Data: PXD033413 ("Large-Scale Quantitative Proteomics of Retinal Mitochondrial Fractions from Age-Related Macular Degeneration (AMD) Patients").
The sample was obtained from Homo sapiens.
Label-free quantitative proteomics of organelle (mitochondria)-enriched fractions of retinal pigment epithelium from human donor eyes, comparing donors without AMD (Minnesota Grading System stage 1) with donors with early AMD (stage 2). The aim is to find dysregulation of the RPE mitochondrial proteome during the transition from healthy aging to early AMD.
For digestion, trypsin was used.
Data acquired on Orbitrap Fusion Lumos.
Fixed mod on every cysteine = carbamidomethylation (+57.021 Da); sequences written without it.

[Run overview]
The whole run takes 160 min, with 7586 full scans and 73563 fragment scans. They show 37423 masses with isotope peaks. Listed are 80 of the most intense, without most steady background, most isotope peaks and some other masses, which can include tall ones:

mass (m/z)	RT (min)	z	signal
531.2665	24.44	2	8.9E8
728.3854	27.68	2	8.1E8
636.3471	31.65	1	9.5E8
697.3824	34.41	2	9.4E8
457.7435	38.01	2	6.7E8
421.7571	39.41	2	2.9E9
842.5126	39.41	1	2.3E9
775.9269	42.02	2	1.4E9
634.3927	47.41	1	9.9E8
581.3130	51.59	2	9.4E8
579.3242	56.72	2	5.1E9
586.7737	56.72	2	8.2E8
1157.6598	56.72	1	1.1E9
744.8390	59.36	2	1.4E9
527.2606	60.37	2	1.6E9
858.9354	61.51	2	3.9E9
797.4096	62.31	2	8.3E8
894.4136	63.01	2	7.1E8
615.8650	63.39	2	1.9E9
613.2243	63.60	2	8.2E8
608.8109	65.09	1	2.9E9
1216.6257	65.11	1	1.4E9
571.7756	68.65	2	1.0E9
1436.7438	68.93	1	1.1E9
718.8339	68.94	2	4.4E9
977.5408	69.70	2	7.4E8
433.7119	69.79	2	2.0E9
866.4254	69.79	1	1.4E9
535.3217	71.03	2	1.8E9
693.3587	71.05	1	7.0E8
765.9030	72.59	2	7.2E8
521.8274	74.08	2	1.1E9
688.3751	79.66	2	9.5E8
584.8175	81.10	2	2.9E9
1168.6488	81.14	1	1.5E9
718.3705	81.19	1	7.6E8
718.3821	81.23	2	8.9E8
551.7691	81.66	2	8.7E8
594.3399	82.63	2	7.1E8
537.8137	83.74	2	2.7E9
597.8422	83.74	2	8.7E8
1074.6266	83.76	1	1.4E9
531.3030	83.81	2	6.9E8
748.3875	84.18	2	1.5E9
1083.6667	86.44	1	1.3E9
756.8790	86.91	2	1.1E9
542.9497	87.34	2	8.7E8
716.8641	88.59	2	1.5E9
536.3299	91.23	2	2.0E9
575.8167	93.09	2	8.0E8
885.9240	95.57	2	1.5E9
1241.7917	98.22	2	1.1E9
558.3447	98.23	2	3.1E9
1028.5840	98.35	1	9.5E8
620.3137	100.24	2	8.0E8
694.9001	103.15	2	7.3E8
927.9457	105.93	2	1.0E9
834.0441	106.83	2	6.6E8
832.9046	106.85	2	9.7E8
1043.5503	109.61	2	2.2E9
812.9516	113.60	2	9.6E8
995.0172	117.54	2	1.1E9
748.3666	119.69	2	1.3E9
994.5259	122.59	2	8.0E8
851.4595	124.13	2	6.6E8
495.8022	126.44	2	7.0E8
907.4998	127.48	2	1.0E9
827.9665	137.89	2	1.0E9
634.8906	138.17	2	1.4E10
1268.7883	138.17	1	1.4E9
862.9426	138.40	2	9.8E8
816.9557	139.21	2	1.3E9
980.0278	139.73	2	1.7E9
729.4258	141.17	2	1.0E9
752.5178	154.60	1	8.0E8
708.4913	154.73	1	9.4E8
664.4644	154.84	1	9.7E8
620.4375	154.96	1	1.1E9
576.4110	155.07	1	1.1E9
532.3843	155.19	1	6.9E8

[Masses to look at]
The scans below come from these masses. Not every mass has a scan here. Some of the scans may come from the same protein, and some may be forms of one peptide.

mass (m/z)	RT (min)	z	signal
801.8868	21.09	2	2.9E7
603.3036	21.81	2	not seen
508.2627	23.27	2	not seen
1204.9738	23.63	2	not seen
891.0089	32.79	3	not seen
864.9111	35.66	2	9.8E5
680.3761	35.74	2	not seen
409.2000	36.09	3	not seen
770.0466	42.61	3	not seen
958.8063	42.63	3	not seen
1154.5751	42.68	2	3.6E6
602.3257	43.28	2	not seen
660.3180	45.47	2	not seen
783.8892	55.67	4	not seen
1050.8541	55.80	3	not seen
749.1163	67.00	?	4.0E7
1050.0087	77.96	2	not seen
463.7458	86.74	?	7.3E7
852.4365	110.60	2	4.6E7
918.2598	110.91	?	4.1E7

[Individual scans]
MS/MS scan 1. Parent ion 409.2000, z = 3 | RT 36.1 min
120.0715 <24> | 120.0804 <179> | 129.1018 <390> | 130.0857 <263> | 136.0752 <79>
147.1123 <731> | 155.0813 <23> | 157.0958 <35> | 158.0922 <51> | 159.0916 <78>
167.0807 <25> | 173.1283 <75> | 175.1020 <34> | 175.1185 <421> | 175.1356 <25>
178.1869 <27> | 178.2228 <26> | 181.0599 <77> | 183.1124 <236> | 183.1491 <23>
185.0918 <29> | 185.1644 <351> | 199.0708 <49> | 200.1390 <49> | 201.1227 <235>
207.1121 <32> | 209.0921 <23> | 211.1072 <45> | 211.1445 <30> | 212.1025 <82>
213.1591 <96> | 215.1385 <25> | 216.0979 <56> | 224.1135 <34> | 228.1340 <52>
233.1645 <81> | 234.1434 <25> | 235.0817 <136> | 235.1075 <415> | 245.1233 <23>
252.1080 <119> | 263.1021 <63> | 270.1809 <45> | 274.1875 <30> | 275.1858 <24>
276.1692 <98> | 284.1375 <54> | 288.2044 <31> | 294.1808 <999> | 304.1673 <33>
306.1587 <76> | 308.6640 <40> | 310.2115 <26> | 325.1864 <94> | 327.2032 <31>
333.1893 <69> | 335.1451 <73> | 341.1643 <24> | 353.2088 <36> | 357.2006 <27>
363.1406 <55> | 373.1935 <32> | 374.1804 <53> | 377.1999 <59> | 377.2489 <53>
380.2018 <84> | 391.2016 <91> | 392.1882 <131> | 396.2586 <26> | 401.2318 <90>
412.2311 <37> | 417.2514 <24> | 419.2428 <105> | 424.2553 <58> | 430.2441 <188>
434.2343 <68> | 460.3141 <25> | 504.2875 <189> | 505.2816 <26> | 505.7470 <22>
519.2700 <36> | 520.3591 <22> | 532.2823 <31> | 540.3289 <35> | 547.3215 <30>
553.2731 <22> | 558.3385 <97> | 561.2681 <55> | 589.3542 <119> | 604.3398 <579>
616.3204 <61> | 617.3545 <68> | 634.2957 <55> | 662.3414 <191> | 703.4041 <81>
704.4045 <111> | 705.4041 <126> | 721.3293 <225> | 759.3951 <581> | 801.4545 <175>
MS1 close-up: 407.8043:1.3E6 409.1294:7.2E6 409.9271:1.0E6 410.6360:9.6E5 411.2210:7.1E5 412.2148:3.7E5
Assignment: SQNHPGWLMR
Estimated probability: 99%
Protein: Insulin receptor (INSR, P06213)
Explained peaks: 759.3951 (y6); 175.1185 (y1); 662.3414 (y5); 419.2428 (y3); 401.2318 (y3-H2O); 380.2018 (y6²⁺); 159.0916 (W immonium); 306.1587 (y2); 216.0979 (b2); 561.2681 (y9-NH3²⁺); 158.0922 (y1-NH3); 199.0708 (b2-NH3); 505.7470 (y8²⁺)

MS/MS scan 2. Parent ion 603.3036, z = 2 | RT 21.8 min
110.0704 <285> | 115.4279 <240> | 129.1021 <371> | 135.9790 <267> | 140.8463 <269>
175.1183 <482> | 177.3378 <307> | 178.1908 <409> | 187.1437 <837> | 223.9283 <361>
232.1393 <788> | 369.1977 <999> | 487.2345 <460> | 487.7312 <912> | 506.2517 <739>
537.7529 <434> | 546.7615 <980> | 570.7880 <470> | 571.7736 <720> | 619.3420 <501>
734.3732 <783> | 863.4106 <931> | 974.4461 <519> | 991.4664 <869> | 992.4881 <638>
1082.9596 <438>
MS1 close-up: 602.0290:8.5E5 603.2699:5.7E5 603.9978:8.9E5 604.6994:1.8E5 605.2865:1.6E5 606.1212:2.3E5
Assignment: LTQEDLHHGR
Estimated probability: 99%
Protein: Sodium/hydrogen exchanger 8 (SLC9A8, Q9Y2E8)
Explained peaks: 369.1977 (y3); 546.7615 (y9²⁺); 863.4106 (y7); 487.7312 (b8²⁺); 991.4664 (y8); 187.1437 (a2); 232.1393 (y2); 734.3732 (y6); 506.2517 (y4); 974.4461 (y8-NH3); 619.3420 (y5); 175.1183 (y1); 487.2345 (y8-H2O²⁺); 537.7529 (y9-H2O²⁺); 110.0704 (H immonium)

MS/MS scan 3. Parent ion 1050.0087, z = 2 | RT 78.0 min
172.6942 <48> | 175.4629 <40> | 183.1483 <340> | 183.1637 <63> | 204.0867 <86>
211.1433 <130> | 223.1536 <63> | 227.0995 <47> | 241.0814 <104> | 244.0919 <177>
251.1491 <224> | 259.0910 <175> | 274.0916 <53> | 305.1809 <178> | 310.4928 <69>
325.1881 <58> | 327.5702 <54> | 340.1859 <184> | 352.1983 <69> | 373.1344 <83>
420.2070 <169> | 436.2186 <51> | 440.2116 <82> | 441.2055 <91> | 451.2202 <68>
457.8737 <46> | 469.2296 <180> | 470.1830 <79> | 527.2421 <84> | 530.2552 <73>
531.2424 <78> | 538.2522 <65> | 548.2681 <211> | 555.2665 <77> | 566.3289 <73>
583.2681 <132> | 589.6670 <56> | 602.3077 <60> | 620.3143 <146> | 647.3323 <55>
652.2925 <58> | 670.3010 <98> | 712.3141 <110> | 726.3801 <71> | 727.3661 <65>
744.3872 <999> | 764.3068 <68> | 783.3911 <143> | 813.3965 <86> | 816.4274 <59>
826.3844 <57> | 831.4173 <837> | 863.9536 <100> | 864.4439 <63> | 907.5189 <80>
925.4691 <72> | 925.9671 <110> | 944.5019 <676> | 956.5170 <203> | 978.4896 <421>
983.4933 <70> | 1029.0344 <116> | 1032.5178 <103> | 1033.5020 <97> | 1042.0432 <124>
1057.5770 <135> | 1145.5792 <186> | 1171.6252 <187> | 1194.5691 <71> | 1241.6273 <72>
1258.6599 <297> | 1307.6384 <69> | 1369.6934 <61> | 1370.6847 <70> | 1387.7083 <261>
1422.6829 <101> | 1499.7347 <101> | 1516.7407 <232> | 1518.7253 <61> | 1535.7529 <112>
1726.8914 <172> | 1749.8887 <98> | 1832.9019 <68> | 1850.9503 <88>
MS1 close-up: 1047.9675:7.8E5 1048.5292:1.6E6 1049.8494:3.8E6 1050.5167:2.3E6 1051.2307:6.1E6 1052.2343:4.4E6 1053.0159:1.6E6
Assignment: GGEEPIEESNILSPVQDGTK
Estimated probability: 99%
Protein: Inositol 1,4,5-trisphosphate-gated calcium channel ITPR2 (ITPR2, Q14571)
Explained peaks: 744.3872 (y7); 831.4173 (y8); 944.5019 (y9); 183.1483 (internal-PI-CO); 1258.6599 (y12); 1387.7083 (y13); 1516.7407 (y14); 548.2681 (y5); 1171.6252 (y11); 340.1859 (internal-EPI); 469.2296 (internal-EEPI); 305.1809 (y3); 244.0919 (b3); 259.0910 (internal-EE); 1726.8914 (y16); 420.2070 (y4); 1057.5770 (y10); 583.2681 (b6); 211.1433 (internal-PI); 712.3141 (b7); 241.0814 (internal-EE-H2O); 1499.7347 (y14-NH3); 863.9536 (y16²⁺); 670.3010 (internal-PIEESN); 813.3965 (y8-H2O); 373.1344 (b4); 440.2116 (internal-PVQD); 470.1830 (b5); 531.2424 (y5-NH3); 530.2552 (y5-H2O); 1241.6273 (y12-NH3); 726.3801 (y7-H2O); 1370.6847 (y13-NH3); 727.3661 (y7-NH3); 1369.6934 (y13-H2O); 325.1881 (internal-PVQ); 647.3323 (y6); 227.0995 (internal-EP)

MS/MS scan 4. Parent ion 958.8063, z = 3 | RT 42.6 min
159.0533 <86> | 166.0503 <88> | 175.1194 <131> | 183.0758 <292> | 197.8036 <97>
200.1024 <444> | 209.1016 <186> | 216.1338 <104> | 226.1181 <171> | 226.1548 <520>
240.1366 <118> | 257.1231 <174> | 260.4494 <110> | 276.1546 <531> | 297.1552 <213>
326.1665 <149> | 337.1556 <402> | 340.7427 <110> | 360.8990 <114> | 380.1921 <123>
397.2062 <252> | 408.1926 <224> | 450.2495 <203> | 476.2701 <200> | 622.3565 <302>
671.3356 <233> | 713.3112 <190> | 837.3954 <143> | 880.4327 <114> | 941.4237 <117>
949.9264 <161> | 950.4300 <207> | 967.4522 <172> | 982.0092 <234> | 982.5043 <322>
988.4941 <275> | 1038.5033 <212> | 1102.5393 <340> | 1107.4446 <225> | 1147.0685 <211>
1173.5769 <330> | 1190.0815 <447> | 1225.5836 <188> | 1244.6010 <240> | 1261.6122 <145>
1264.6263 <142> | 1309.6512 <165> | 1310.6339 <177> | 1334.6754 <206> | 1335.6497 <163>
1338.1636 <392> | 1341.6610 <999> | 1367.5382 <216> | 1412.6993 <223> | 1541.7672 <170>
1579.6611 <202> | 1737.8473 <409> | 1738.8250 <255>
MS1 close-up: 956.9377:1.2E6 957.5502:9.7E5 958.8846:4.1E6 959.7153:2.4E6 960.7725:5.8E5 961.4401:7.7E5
Assignment: AQGPAASAEEPKPVEAPAANSD(-18.01)QTVTVKE
Estimated probability: 55%
Alternatives: AQGPAASAEEPKPVEAPAANSDQT(-18.01)VTVKE (20%); AQGPAASAEEPKPVEAPAANS(-18.01)DQTVTVKE (15%)
Too few site-determining ions to place the modification firmly.
Protein: Brain acid soluble protein 1 (BASP1, P80723)
Explained peaks for the leading candidate: 1341.6610 (y13); 276.1546 (y2); 226.1548 (internal-PK); 1190.0815 (y23²⁺); 200.1024 (b2); 1737.8473 (y17); 337.1556 (b4-NH3); 1338.1636 (y27²⁺); 1102.5393 (y10); 1173.5769 (y11); 982.5043 (y19²⁺ M+1); 622.3565 (internal-PKPVEA); 183.0758 (b2-NH3); 988.4941 (y9); 397.2062 (internal-PVEA); 1244.6010 (y12); 982.0092 (y19²⁺); 671.3356 (y13²⁺); 408.1926 (b5-NH3); 1412.6993 (y14); 297.1552 (internal-GPAA); 476.2701 (y4); 1225.5836 (y24²⁺); 257.1231 (b3); 226.1181 (internal-GPA); 1309.6512 (y26²⁺)

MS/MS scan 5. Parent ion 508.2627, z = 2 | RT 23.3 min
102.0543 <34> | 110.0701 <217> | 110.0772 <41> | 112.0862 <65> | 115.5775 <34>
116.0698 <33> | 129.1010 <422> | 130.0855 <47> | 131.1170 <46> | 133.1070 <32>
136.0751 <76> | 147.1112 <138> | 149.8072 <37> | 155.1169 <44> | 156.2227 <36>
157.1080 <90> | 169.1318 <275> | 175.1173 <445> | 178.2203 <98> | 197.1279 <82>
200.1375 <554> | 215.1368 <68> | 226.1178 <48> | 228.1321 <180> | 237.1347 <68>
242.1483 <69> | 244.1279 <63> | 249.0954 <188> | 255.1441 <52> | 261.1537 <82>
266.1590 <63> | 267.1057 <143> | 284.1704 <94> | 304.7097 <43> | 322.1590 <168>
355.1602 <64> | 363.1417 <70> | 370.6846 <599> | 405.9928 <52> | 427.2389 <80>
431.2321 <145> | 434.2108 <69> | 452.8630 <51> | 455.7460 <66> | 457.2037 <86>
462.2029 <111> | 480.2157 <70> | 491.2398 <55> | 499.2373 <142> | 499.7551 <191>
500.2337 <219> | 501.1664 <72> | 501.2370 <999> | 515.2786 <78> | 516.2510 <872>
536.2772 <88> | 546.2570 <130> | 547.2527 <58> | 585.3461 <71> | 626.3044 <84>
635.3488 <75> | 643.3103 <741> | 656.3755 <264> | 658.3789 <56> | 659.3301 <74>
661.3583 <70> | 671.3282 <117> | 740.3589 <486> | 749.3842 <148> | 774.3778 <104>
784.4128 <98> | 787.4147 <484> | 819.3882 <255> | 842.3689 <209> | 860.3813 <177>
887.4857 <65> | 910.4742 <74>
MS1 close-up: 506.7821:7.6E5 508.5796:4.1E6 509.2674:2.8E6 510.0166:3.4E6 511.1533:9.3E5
Assignment: no reliable match

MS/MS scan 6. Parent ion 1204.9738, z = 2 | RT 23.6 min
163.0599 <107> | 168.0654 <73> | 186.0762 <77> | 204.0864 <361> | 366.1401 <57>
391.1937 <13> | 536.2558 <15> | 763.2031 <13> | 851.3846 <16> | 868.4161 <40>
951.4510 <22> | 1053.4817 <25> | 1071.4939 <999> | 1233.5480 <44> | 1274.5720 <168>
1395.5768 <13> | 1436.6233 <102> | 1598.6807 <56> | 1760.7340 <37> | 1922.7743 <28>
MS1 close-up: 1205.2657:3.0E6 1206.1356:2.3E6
Assignment: not identified

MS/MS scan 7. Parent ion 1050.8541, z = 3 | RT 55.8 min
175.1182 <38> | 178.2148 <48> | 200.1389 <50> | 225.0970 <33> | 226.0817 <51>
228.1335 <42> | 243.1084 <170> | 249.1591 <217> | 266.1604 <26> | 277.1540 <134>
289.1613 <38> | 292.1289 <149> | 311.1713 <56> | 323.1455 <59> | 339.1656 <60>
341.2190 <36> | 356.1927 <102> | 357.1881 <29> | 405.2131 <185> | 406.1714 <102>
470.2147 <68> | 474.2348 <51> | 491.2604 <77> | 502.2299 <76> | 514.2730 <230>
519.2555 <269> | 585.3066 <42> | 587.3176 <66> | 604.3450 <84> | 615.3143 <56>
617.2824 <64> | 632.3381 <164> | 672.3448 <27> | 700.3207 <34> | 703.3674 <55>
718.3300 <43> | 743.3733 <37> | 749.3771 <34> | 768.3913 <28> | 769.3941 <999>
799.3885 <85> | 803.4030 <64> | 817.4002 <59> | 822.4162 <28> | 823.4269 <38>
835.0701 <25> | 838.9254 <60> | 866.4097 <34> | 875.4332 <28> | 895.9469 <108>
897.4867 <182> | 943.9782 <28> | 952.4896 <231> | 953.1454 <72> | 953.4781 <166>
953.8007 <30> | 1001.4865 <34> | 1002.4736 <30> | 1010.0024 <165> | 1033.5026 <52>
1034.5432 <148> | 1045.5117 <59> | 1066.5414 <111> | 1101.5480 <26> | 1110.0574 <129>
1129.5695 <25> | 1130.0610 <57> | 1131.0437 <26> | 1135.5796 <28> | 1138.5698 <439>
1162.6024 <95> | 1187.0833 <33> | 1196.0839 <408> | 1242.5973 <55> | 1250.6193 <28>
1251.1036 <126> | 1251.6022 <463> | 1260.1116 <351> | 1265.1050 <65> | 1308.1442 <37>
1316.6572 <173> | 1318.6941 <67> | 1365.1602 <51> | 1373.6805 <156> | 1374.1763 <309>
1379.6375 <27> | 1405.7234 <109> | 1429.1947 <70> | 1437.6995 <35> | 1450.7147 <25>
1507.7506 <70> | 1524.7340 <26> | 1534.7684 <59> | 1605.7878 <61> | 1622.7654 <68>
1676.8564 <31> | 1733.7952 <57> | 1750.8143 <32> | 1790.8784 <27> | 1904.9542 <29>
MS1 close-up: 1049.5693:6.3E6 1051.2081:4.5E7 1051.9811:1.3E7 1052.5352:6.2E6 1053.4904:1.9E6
Assignment: IYQNIQDGSLDLNAAESGVQHKPSAPQGGR
Estimated probability: 99%
Protein: Ras-related protein Rab-14 (RAB14, P61106)
Explained peaks: 769.3941 (y8); 1251.6022 (y25-NH3²⁺); 1138.5698 (y23²⁺); 1196.0839 (y24²⁺); 1260.1116 (y25²⁺); 1374.1763 (y27²⁺ M+1); 519.2555 (b4); 952.4896 (y19²⁺); 514.2730 (y5); 249.1591 (a2); 405.2131 (b3); 897.4867 (y9); 1316.6572 (y26²⁺); 243.1084 (internal-QN); 1010.0024 (y20²⁺); 632.3381 (b5); 1373.6805 (y27²⁺); 292.1289 (internal-YQ); 1034.5432 (y10); 277.1540 (b2); 1110.0574 (y22²⁺); 1251.1036 (y25-H2O²⁺); 1066.5414 (y21²⁺); 1405.7234 (y14); 895.9469 (y18²⁺); 406.1714 (internal-YQN); 356.1927 (internal-QNI); 1162.6024 (y11); 604.3450 (a5); 491.2604 (a4); 502.2299 (b4-NH3); 1429.1947 (y28-NH3²⁺); 1318.6941 (y13); 803.4030 (y16²⁺); 1605.7878 (y16); 838.9254 (y17²⁺); 1534.7684 (y15); 1130.0610 (y23-NH3²⁺); 615.3143 (b5-NH3); 703.3674 (y14²⁺); 1365.1602 (y27-NH3²⁺); 200.1389 (internal-NI-CO); 585.3066 (y6); 228.1335 (internal-NI); 175.1182 (y1); 289.1613 (y3); 1308.1442 (y26-NH3²⁺); 743.3733 (b6-NH3); 1437.6995 (y28²⁺); 1187.0833 (y24-H2O²⁺); 1676.8564 (y17); 875.4332 (b7); 943.9782 (y19-NH3²⁺); 672.3448 (y7); 1790.8784 (y18); 266.1604 (internal-HK); 1101.5480 (y22-NH3²⁺); 1129.5695 (y23-H2O²⁺)

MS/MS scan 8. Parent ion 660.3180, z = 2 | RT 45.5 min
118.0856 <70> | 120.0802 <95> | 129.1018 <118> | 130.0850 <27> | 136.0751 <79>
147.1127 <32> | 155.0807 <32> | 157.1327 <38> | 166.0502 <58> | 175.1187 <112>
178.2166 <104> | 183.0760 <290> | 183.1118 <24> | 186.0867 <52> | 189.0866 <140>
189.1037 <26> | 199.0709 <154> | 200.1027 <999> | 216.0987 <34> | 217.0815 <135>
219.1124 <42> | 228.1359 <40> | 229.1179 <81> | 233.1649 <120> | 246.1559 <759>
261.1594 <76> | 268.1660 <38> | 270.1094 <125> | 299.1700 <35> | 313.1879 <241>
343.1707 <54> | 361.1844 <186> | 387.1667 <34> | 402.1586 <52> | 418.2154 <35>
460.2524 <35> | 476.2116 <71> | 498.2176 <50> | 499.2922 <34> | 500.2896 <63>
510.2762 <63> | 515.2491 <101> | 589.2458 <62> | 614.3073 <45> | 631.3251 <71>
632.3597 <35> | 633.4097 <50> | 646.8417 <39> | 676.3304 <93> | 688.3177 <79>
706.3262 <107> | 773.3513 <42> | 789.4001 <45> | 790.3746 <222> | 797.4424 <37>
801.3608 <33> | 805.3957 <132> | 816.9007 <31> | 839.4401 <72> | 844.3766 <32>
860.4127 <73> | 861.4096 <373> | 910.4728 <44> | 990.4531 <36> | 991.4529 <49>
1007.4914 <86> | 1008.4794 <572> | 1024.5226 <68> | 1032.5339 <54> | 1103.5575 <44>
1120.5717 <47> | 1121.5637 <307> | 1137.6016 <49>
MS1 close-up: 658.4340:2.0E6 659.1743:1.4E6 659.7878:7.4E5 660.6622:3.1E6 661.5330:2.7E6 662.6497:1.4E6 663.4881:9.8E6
Assignment: DTANLVKEDSEV
Estimated probability: 99%
Protein: Low-density lipoprotein receptor-related protein 2 (LRP2, P98164)
Explained peaks: 199.0709 (b2-H2O); 189.0866 (a2); 217.0815 (b2); 805.3957 (y7); 270.1094 (b3-H2O); 706.3262 (y6); 515.2491 (b5); 229.1179 (y2-H2O); 688.3177 (y6-H2O); 118.0856 (y1); 1032.5339 (y9); 402.1586 (b4); 498.2176 (b5-NH3); 614.3073 (b6); 1103.5575 (y10)

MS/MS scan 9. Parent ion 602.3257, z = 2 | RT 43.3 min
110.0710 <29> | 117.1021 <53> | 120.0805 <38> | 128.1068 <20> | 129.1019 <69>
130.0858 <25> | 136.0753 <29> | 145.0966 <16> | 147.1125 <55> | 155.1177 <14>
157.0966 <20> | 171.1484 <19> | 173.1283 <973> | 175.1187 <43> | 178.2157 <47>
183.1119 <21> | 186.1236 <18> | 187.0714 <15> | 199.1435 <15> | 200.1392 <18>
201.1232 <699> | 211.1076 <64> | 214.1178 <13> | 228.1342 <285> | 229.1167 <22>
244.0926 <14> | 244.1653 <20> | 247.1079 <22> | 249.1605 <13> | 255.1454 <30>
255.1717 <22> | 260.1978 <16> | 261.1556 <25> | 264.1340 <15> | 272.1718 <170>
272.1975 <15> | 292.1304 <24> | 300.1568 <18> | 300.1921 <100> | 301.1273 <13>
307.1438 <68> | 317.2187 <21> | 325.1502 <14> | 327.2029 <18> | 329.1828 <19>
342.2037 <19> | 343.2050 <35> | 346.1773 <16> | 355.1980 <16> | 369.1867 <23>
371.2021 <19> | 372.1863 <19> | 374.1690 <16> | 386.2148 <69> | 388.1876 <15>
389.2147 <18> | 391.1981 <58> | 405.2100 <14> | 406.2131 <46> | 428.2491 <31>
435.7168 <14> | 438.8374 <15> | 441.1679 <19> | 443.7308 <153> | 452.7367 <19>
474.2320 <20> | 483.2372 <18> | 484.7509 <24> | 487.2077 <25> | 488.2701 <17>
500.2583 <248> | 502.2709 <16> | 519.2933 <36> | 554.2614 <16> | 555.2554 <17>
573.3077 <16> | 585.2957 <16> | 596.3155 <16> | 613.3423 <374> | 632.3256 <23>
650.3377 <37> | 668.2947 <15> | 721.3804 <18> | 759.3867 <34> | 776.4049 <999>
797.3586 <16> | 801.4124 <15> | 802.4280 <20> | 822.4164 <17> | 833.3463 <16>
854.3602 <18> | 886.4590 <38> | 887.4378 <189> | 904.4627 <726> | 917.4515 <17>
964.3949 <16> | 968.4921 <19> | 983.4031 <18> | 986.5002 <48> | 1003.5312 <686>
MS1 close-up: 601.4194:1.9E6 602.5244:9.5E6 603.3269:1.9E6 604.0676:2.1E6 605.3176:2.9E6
Assignment: TVVQYLNNPR
Estimated probability: 99%
Protein: Low-density lipoprotein receptor-related protein 2 (LRP2, P98164)
Explained peaks: 776.4049 (y6); 173.1283 (a2); 904.4627 (y7); 201.1232 (b2); 1003.5312 (y8); 613.3423 (y5); 228.1342 (internal-VQ); 500.2583 (y4); 887.4378 (y7-NH3); 272.1718 (y2); 300.1921 (b3); 386.2148 (y3); 391.1981 (internal-VQY); 986.5002 (y8-NH3); 175.1187 (y1); 428.2491 (b4); 255.1454 (y2-NH3); 136.0753 (Y immonium); 292.1304 (internal-QY); 369.1867 (y3-NH3); 183.1119 (b2-H2O); 452.7367 (y7²⁺); 171.1484 (internal-VV-CO); 327.2029 (internal-VVQ); 200.1392 (internal-VQ-CO); 502.2709 (y8²⁺); 573.3077 (b5-H2O); 596.3155 (y5-NH3); 199.1435 (internal-VV); 264.1340 (internal-QY-CO); 801.4124 (b7-NH3); 272.1975 (a3); 405.2100 (internal-QYL)

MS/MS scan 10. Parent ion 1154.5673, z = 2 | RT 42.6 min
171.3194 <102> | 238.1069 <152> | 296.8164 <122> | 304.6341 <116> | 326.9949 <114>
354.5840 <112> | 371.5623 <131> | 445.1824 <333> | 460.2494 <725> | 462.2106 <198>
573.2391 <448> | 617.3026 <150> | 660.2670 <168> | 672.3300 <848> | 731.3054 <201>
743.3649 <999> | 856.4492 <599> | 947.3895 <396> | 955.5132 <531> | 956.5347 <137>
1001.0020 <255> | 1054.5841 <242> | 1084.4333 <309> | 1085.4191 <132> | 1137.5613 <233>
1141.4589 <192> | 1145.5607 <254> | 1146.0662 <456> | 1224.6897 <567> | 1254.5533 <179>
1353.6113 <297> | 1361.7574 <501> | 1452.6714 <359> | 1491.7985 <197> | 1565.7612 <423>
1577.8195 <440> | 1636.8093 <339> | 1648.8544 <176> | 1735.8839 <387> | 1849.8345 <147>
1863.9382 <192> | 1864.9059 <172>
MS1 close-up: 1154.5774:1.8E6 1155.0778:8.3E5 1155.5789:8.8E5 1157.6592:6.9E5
Assignment: SGYHQSASEHGLVVIAPDTSPR
Estimated probability: 99%
Protein: S-formylglutathione hydrolase (ESD, P10768)
Explained peaks: 743.3649 (y7); 672.3300 (y6); 460.2494 (y4); 856.4492 (y8); 1224.6897 (y12); 955.5132 (y9); 1361.7574 (y13); 1146.0662 (parent-NH3²⁺); 573.2391 (b5); 1577.8195 (y15); 1565.7612 (b15); 947.3895 (b9); 1735.8839 (y17); 1452.6714 (b14); 1636.8093 (b16); 445.1824 (b4); 1084.4333 (b10); 1353.6113 (b13); 1001.0020 (y19²⁺); 1145.5607 (parent-H2O²⁺); 1054.5841 (y10); 731.3054 (b7); 1863.9382 (y18); 1141.4589 (b11); 1254.5533 (b12); 1648.8544 (y16); 660.2670 (b6)

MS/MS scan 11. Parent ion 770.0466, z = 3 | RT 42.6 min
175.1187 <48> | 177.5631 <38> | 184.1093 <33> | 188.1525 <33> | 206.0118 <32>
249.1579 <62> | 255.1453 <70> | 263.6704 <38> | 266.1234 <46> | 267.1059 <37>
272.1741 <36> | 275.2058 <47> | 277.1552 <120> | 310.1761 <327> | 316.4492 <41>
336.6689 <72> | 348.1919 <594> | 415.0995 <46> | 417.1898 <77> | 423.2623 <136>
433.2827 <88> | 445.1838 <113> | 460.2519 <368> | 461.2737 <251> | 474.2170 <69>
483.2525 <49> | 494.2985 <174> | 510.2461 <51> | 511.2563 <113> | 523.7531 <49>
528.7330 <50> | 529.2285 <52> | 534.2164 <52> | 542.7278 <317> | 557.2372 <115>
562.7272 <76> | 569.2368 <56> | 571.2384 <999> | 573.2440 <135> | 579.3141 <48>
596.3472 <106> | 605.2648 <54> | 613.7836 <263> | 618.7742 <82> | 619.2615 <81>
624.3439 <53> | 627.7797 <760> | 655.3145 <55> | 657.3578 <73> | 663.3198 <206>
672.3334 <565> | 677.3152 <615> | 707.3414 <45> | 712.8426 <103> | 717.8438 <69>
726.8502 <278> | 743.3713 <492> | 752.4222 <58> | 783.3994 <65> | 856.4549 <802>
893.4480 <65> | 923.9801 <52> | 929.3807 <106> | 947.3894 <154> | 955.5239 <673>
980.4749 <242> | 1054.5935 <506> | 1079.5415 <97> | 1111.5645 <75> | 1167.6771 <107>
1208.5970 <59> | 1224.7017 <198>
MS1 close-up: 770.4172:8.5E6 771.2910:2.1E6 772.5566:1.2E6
The same neutral mass as scan 10, in a different charge state and at about the same time. Shared peaks include that scan's b9, y4, y6, y7, y8, y9, y10 and y12.
Assignment: SGYHQSASEHGLVVIAPDTSPR
Estimated probability: 99%
Protein: S-formylglutathione hydrolase (ESD, P10768)
Explained peaks: 571.2384 (b11²⁺); 856.4549 (y8); 627.7797 (b12²⁺); 955.5239 (y9); 677.3152 (b13²⁺); 672.3334 (y6); 1054.5935 (y10); 743.3713 (y7); 460.2519 (y4); 542.7278 (b10²⁺); 726.8502 (b14²⁺); 1224.7017 (y12); 947.3894 (b9); 573.2440 (b5); 445.1838 (b4); 1167.6771 (y11); 929.3807 (b9-H2O); 618.7742 (b12-H2O²⁺); 619.2615 (b12-NH3²⁺); 417.1898 (a4); 562.7272 (b11-NH3²⁺); 336.6689 (y6²⁺); 255.1453 (y2-NH3); 717.8438 (b14-H2O²⁺); 783.3994 (b15²⁺); 923.9801 (y18-NH3²⁺); 534.2164 (b10-NH3²⁺); 175.1187 (y1); 266.1234 (internal-HQ); 272.1741 (y2)

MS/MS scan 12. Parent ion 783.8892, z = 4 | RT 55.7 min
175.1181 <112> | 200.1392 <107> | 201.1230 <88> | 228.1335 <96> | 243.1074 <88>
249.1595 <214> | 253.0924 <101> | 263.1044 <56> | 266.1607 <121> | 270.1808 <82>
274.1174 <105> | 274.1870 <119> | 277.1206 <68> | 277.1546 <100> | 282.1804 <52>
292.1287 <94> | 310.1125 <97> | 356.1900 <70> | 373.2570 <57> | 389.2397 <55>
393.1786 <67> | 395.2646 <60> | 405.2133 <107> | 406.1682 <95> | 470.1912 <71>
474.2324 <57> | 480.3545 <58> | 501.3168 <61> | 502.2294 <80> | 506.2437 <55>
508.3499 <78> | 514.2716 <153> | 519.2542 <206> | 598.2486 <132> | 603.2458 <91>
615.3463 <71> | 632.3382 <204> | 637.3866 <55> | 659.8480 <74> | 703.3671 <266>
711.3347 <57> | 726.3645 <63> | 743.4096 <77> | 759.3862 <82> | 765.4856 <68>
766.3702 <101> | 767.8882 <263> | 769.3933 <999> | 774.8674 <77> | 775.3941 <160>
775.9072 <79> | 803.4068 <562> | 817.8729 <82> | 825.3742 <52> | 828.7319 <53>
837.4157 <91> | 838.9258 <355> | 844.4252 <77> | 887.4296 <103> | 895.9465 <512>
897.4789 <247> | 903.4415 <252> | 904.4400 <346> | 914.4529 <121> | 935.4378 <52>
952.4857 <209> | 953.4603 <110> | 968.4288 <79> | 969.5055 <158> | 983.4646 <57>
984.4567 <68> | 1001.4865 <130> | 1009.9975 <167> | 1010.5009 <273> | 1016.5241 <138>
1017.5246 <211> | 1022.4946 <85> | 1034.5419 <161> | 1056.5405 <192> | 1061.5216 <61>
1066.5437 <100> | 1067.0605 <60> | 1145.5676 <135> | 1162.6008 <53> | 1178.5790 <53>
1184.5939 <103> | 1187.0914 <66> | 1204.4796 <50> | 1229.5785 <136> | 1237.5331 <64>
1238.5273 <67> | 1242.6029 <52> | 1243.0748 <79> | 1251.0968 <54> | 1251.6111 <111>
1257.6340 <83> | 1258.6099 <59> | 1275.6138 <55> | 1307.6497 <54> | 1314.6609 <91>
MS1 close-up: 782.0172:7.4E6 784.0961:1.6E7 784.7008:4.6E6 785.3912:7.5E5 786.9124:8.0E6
Compared with scan 7, the neutral mass is about 18.01 Da lighter. Recurring here: scan 7's y11, y14²⁺, y16²⁺, y17²⁺, y18²⁺, y19²⁺, y20²⁺ and y21²⁺. Moved by the same mass, divided by the ion's charge: that scan's y24²⁺ to 1187.0914, y25²⁺ to 1251.0968, y26²⁺ to 1307.6497.
Assignment: IYQNIQD(-18.01)GSLDLNAAESGVQHKPSAPQGGR
Estimated probability: 70%
Alternatives: IYQNIQDGS(-18.01)LDLNAAESGVQHKPSAPQGGR (15%)
Too few site-determining ions to place the modification firmly.
Protein: Ras-related protein Rab-14 (RAB14, P61106)
Explained peaks for the leading candidate: 769.3933 (y8); 803.4068 (y16²⁺); 895.9465 (y18²⁺); 838.9258 (y17²⁺); 1010.5009 (y20²⁺ M+1); 703.3671 (y14²⁺); 767.8882 (y15²⁺); 897.4789 (y9); 249.1595 (a2); 1017.5246 (y10-NH3); 952.4857 (y19²⁺); 519.2542 (b4); 632.3382 (b5); 1009.9975 (y20²⁺); 1034.5419 (y10); 514.2716 (y5); 1016.5241 (y10-H2O); 1229.5785 (b11); 1145.5676 (y11-NH3); 266.1607 (internal-HK); 175.1181 (y1); 405.2133 (b3); 200.1392 (internal-NI-CO); 887.4296 (y18-NH3²⁺); 1066.5437 (y21²⁺); 277.1546 (b2); 228.1335 (internal-NI); 406.1682 (internal-YQN); 292.1287 (internal-YQ); 201.1230 (internal-SL); 243.1074 (internal-QN); 759.3862 (y23³⁺); 502.2294 (b4-NH3); 659.8480 (y13²⁺); 356.1900 (internal-QNI); 1187.0914 (y24²⁺); 983.4646 (b9-H2O); 1251.0968 (y25²⁺); 1307.6497 (y26²⁺); 1162.6008 (y11); 1178.5790 (y24-NH3²⁺); 1242.6029 (y25-NH3²⁺)

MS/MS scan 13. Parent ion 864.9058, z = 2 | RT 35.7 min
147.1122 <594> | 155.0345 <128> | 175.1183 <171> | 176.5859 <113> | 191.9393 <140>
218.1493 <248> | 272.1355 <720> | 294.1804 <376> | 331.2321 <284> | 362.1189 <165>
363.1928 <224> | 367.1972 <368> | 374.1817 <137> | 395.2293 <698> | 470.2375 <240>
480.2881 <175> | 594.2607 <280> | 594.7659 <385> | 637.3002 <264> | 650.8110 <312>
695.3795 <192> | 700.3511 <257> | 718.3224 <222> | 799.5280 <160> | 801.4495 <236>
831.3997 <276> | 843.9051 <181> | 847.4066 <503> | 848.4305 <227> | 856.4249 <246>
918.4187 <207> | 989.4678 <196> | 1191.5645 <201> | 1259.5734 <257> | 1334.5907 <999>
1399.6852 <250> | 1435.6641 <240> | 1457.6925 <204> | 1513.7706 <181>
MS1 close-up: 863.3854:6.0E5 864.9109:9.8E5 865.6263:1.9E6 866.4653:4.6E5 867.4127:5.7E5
Assignment: RDPTPTYSATEDTFK
Estimated probability: 99%
Protein: Low-density lipoprotein receptor-related protein 2 (LRP2, P98164)
Explained peaks: 1334.5907 (b12); 272.1355 (b2); 395.2293 (y3); 147.1122 (y1); 294.1804 (y2); 831.3997 (b7); 1259.5734 (y11); 470.2375 (b4); 718.3224 (b13²⁺); 918.4187 (b8); 1457.6925 (y13); 989.4678 (b9)

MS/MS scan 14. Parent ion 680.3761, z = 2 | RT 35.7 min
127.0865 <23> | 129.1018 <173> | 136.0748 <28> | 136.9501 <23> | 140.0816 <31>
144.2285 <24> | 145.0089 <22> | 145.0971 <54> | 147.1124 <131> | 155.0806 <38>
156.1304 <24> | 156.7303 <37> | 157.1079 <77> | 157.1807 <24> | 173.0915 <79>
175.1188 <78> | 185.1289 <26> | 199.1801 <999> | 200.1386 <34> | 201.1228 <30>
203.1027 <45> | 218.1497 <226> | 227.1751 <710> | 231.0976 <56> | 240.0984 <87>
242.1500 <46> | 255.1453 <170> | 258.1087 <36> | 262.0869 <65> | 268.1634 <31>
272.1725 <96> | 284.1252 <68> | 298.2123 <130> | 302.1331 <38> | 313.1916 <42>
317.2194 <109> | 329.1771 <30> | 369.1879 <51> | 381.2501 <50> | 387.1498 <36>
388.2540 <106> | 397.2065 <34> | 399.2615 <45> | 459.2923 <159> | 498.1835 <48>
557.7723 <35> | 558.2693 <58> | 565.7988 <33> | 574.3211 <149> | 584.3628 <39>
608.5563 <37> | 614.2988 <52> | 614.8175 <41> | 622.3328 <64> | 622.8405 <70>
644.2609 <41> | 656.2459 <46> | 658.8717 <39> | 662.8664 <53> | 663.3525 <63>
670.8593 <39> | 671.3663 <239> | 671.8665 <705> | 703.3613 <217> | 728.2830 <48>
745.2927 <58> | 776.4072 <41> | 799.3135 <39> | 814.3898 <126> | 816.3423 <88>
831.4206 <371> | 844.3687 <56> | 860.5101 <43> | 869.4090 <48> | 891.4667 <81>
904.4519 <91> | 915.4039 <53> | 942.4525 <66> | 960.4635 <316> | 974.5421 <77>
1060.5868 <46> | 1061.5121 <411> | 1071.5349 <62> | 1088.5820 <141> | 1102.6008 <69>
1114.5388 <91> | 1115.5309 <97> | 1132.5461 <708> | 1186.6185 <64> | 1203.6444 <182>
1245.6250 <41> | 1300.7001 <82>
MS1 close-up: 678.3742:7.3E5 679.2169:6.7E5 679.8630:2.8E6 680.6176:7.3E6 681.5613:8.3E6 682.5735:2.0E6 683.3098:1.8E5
Relative to scan 9, this peptide measures about 156.10 Da heavier. Recurring here: scan 9's y1, y2, y6 and y7.
Assignment: RTVVQYLNNPR
Estimated probability: 99%
Protein: Low-density lipoprotein receptor-related protein 2 (LRP2, P98164)
Explained peaks: 671.8665 (parent-NH3²⁺); 671.3663 (parent-H2O²⁺); 1203.6444 (y10); 255.1453 (y2-NH3); 1088.5820 (b9); 272.1725 (y2); 904.4519 (y7); 175.1188 (y1); 974.5421 (b8); 157.1079 (y1-H2O); 1102.6008 (y9); 1186.6185 (y10-NH3); 369.1879 (y3-NH3); 1060.5868 (a9); 860.5101 (b7); 776.4072 (y6); 136.0748 (Y immonium)
Probably co-isolated: LLATEQEDAAVAK (2+, m/z 679.86): 147.1124 (y1); 218.1497 (y2); 227.1751 (b2); 298.2123 (b3); 317.2194 (y3); 388.2540 (y4); 399.2615 (b4); 459.2923 (y5); 574.3211 (y6); 703.3613 (y7); 831.4206 (y8); 960.4635 (y9); 1061.5121 (y10); 1132.5461 (y11); 1245.6250 (y12)

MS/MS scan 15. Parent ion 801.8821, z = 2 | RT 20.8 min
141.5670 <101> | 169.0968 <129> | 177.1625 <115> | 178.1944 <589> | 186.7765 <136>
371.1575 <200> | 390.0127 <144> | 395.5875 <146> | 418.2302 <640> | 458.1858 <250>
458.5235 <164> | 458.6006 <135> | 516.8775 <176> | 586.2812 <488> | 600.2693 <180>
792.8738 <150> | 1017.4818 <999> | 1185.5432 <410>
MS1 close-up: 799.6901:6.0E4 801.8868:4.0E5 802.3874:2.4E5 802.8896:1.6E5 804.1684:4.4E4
Assignment: PASDSKPGSSEAAPSSK
Estimated probability: 90%
Protein: Brain acid soluble protein 1 (BASP1, P80723)
Explained peaks: 1017.4818 (y11); 418.2302 (y4); 586.2812 (b6); 1185.5432 (b13); 458.1858 (b5); 371.1575 (b4); 792.8738 (parent-H2O²⁺); 169.0968 (b2)

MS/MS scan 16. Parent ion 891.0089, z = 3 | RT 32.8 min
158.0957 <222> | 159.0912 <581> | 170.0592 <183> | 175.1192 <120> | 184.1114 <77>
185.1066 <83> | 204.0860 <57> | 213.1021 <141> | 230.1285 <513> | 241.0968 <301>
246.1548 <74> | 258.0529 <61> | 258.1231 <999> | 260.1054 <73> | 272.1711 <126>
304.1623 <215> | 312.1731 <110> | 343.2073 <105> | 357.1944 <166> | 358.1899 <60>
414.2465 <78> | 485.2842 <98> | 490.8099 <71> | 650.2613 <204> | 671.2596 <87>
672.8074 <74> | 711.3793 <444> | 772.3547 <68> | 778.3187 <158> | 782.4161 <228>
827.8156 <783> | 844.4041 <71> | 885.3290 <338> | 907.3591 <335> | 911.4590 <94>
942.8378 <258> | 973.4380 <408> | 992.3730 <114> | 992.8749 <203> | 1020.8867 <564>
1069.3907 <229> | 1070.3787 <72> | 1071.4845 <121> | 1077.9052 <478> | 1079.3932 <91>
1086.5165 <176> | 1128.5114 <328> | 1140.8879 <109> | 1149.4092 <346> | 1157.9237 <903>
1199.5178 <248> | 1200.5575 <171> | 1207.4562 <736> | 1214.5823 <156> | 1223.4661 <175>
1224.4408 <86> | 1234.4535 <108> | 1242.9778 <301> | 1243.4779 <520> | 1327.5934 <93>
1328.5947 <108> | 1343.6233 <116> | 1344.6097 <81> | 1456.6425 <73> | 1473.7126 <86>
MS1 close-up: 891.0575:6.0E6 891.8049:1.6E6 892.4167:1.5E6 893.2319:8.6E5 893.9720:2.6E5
Assignment: WAVCNGVDDCRDNSDEQGCEER
Estimated probability: 99%
Protein: Low-density lipoprotein receptor-related protein 2 (LRP2, P98164)
Explained peaks: 258.1231 (b2); 1157.9237 (y19²⁺); 827.8156 (y13²⁺); 1207.4562 (y20²⁺); 159.0912 (W immonium); 1020.8867 (y17²⁺); 1243.4779 (y21²⁺ M+1); 230.1285 (a2); 1077.9052 (y18²⁺); 1149.4092 (y19-NH3²⁺); 885.3290 (y14²⁺); 907.3591 (y7); 1242.9778 (y21²⁺); 942.8378 (y15²⁺); 1069.3907 (y18-NH3²⁺); 304.1623 (y2); 650.2613 (y5); 992.8749 (y16²⁺ M+1); 1223.4661 (y10); 357.1944 (b3); 778.3187 (y6); 175.1192 (y1); 992.3730 (y16²⁺); 1234.4535 (y21-NH3²⁺); 671.2596 (b6-NH3); 260.1054 (internal-VC)

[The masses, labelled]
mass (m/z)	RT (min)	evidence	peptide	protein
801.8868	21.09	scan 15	PASDSKPGSSEAAPSSK	BASP1
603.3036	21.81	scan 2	LTQEDLHHGR	SLC9A8
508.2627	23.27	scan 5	unassigned	-
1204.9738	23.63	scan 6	unassigned	-
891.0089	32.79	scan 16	WAVCNGVDDCRDNSDEQGCEER	LRP2
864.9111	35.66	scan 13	RDPTPTYSATEDTFK	LRP2
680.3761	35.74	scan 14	RTVVQYLNNPR	LRP2
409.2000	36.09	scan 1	SQNHPGWLMR	INSR
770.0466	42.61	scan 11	SGYHQSASEHGLVVIAPDTSPR	ESD
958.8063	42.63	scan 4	AQGPAASAEEPKPVEAPAANSD(-18.01)QTVTVKE (site uncertain)	BASP1
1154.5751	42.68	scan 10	SGYHQSASEHGLVVIAPDTSPR	ESD
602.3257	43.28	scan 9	TVVQYLNNPR	LRP2
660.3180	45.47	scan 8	DTANLVKEDSEV	LRP2
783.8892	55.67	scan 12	IYQNIQD(-18.01)GSLDLNAAESGVQHKPSAPQGGR (site uncertain)	RAB14
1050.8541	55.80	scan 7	IYQNIQDGSLDLNAAESGVQHKPSAPQGGR	RAB14
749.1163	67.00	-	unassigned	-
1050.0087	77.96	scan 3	GGEEPIEESNILSPVQDGTK	ITPR2
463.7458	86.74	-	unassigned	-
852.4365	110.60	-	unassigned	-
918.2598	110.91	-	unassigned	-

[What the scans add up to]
- Scans 4 and 15: 2 peptides of Brain acid soluble protein 1 (BASP1, P80723). These scans cover residues 168-184 and 199-227 of its 227 residues.
- Scans 8, 9, 13, 14 and 16: 5 peptides of Low-density lipoprotein receptor-related protein 2 (LRP2, P98164). These scans cover residues 819-829, 3696-3717 and 4629-4655 of its 4655 residues.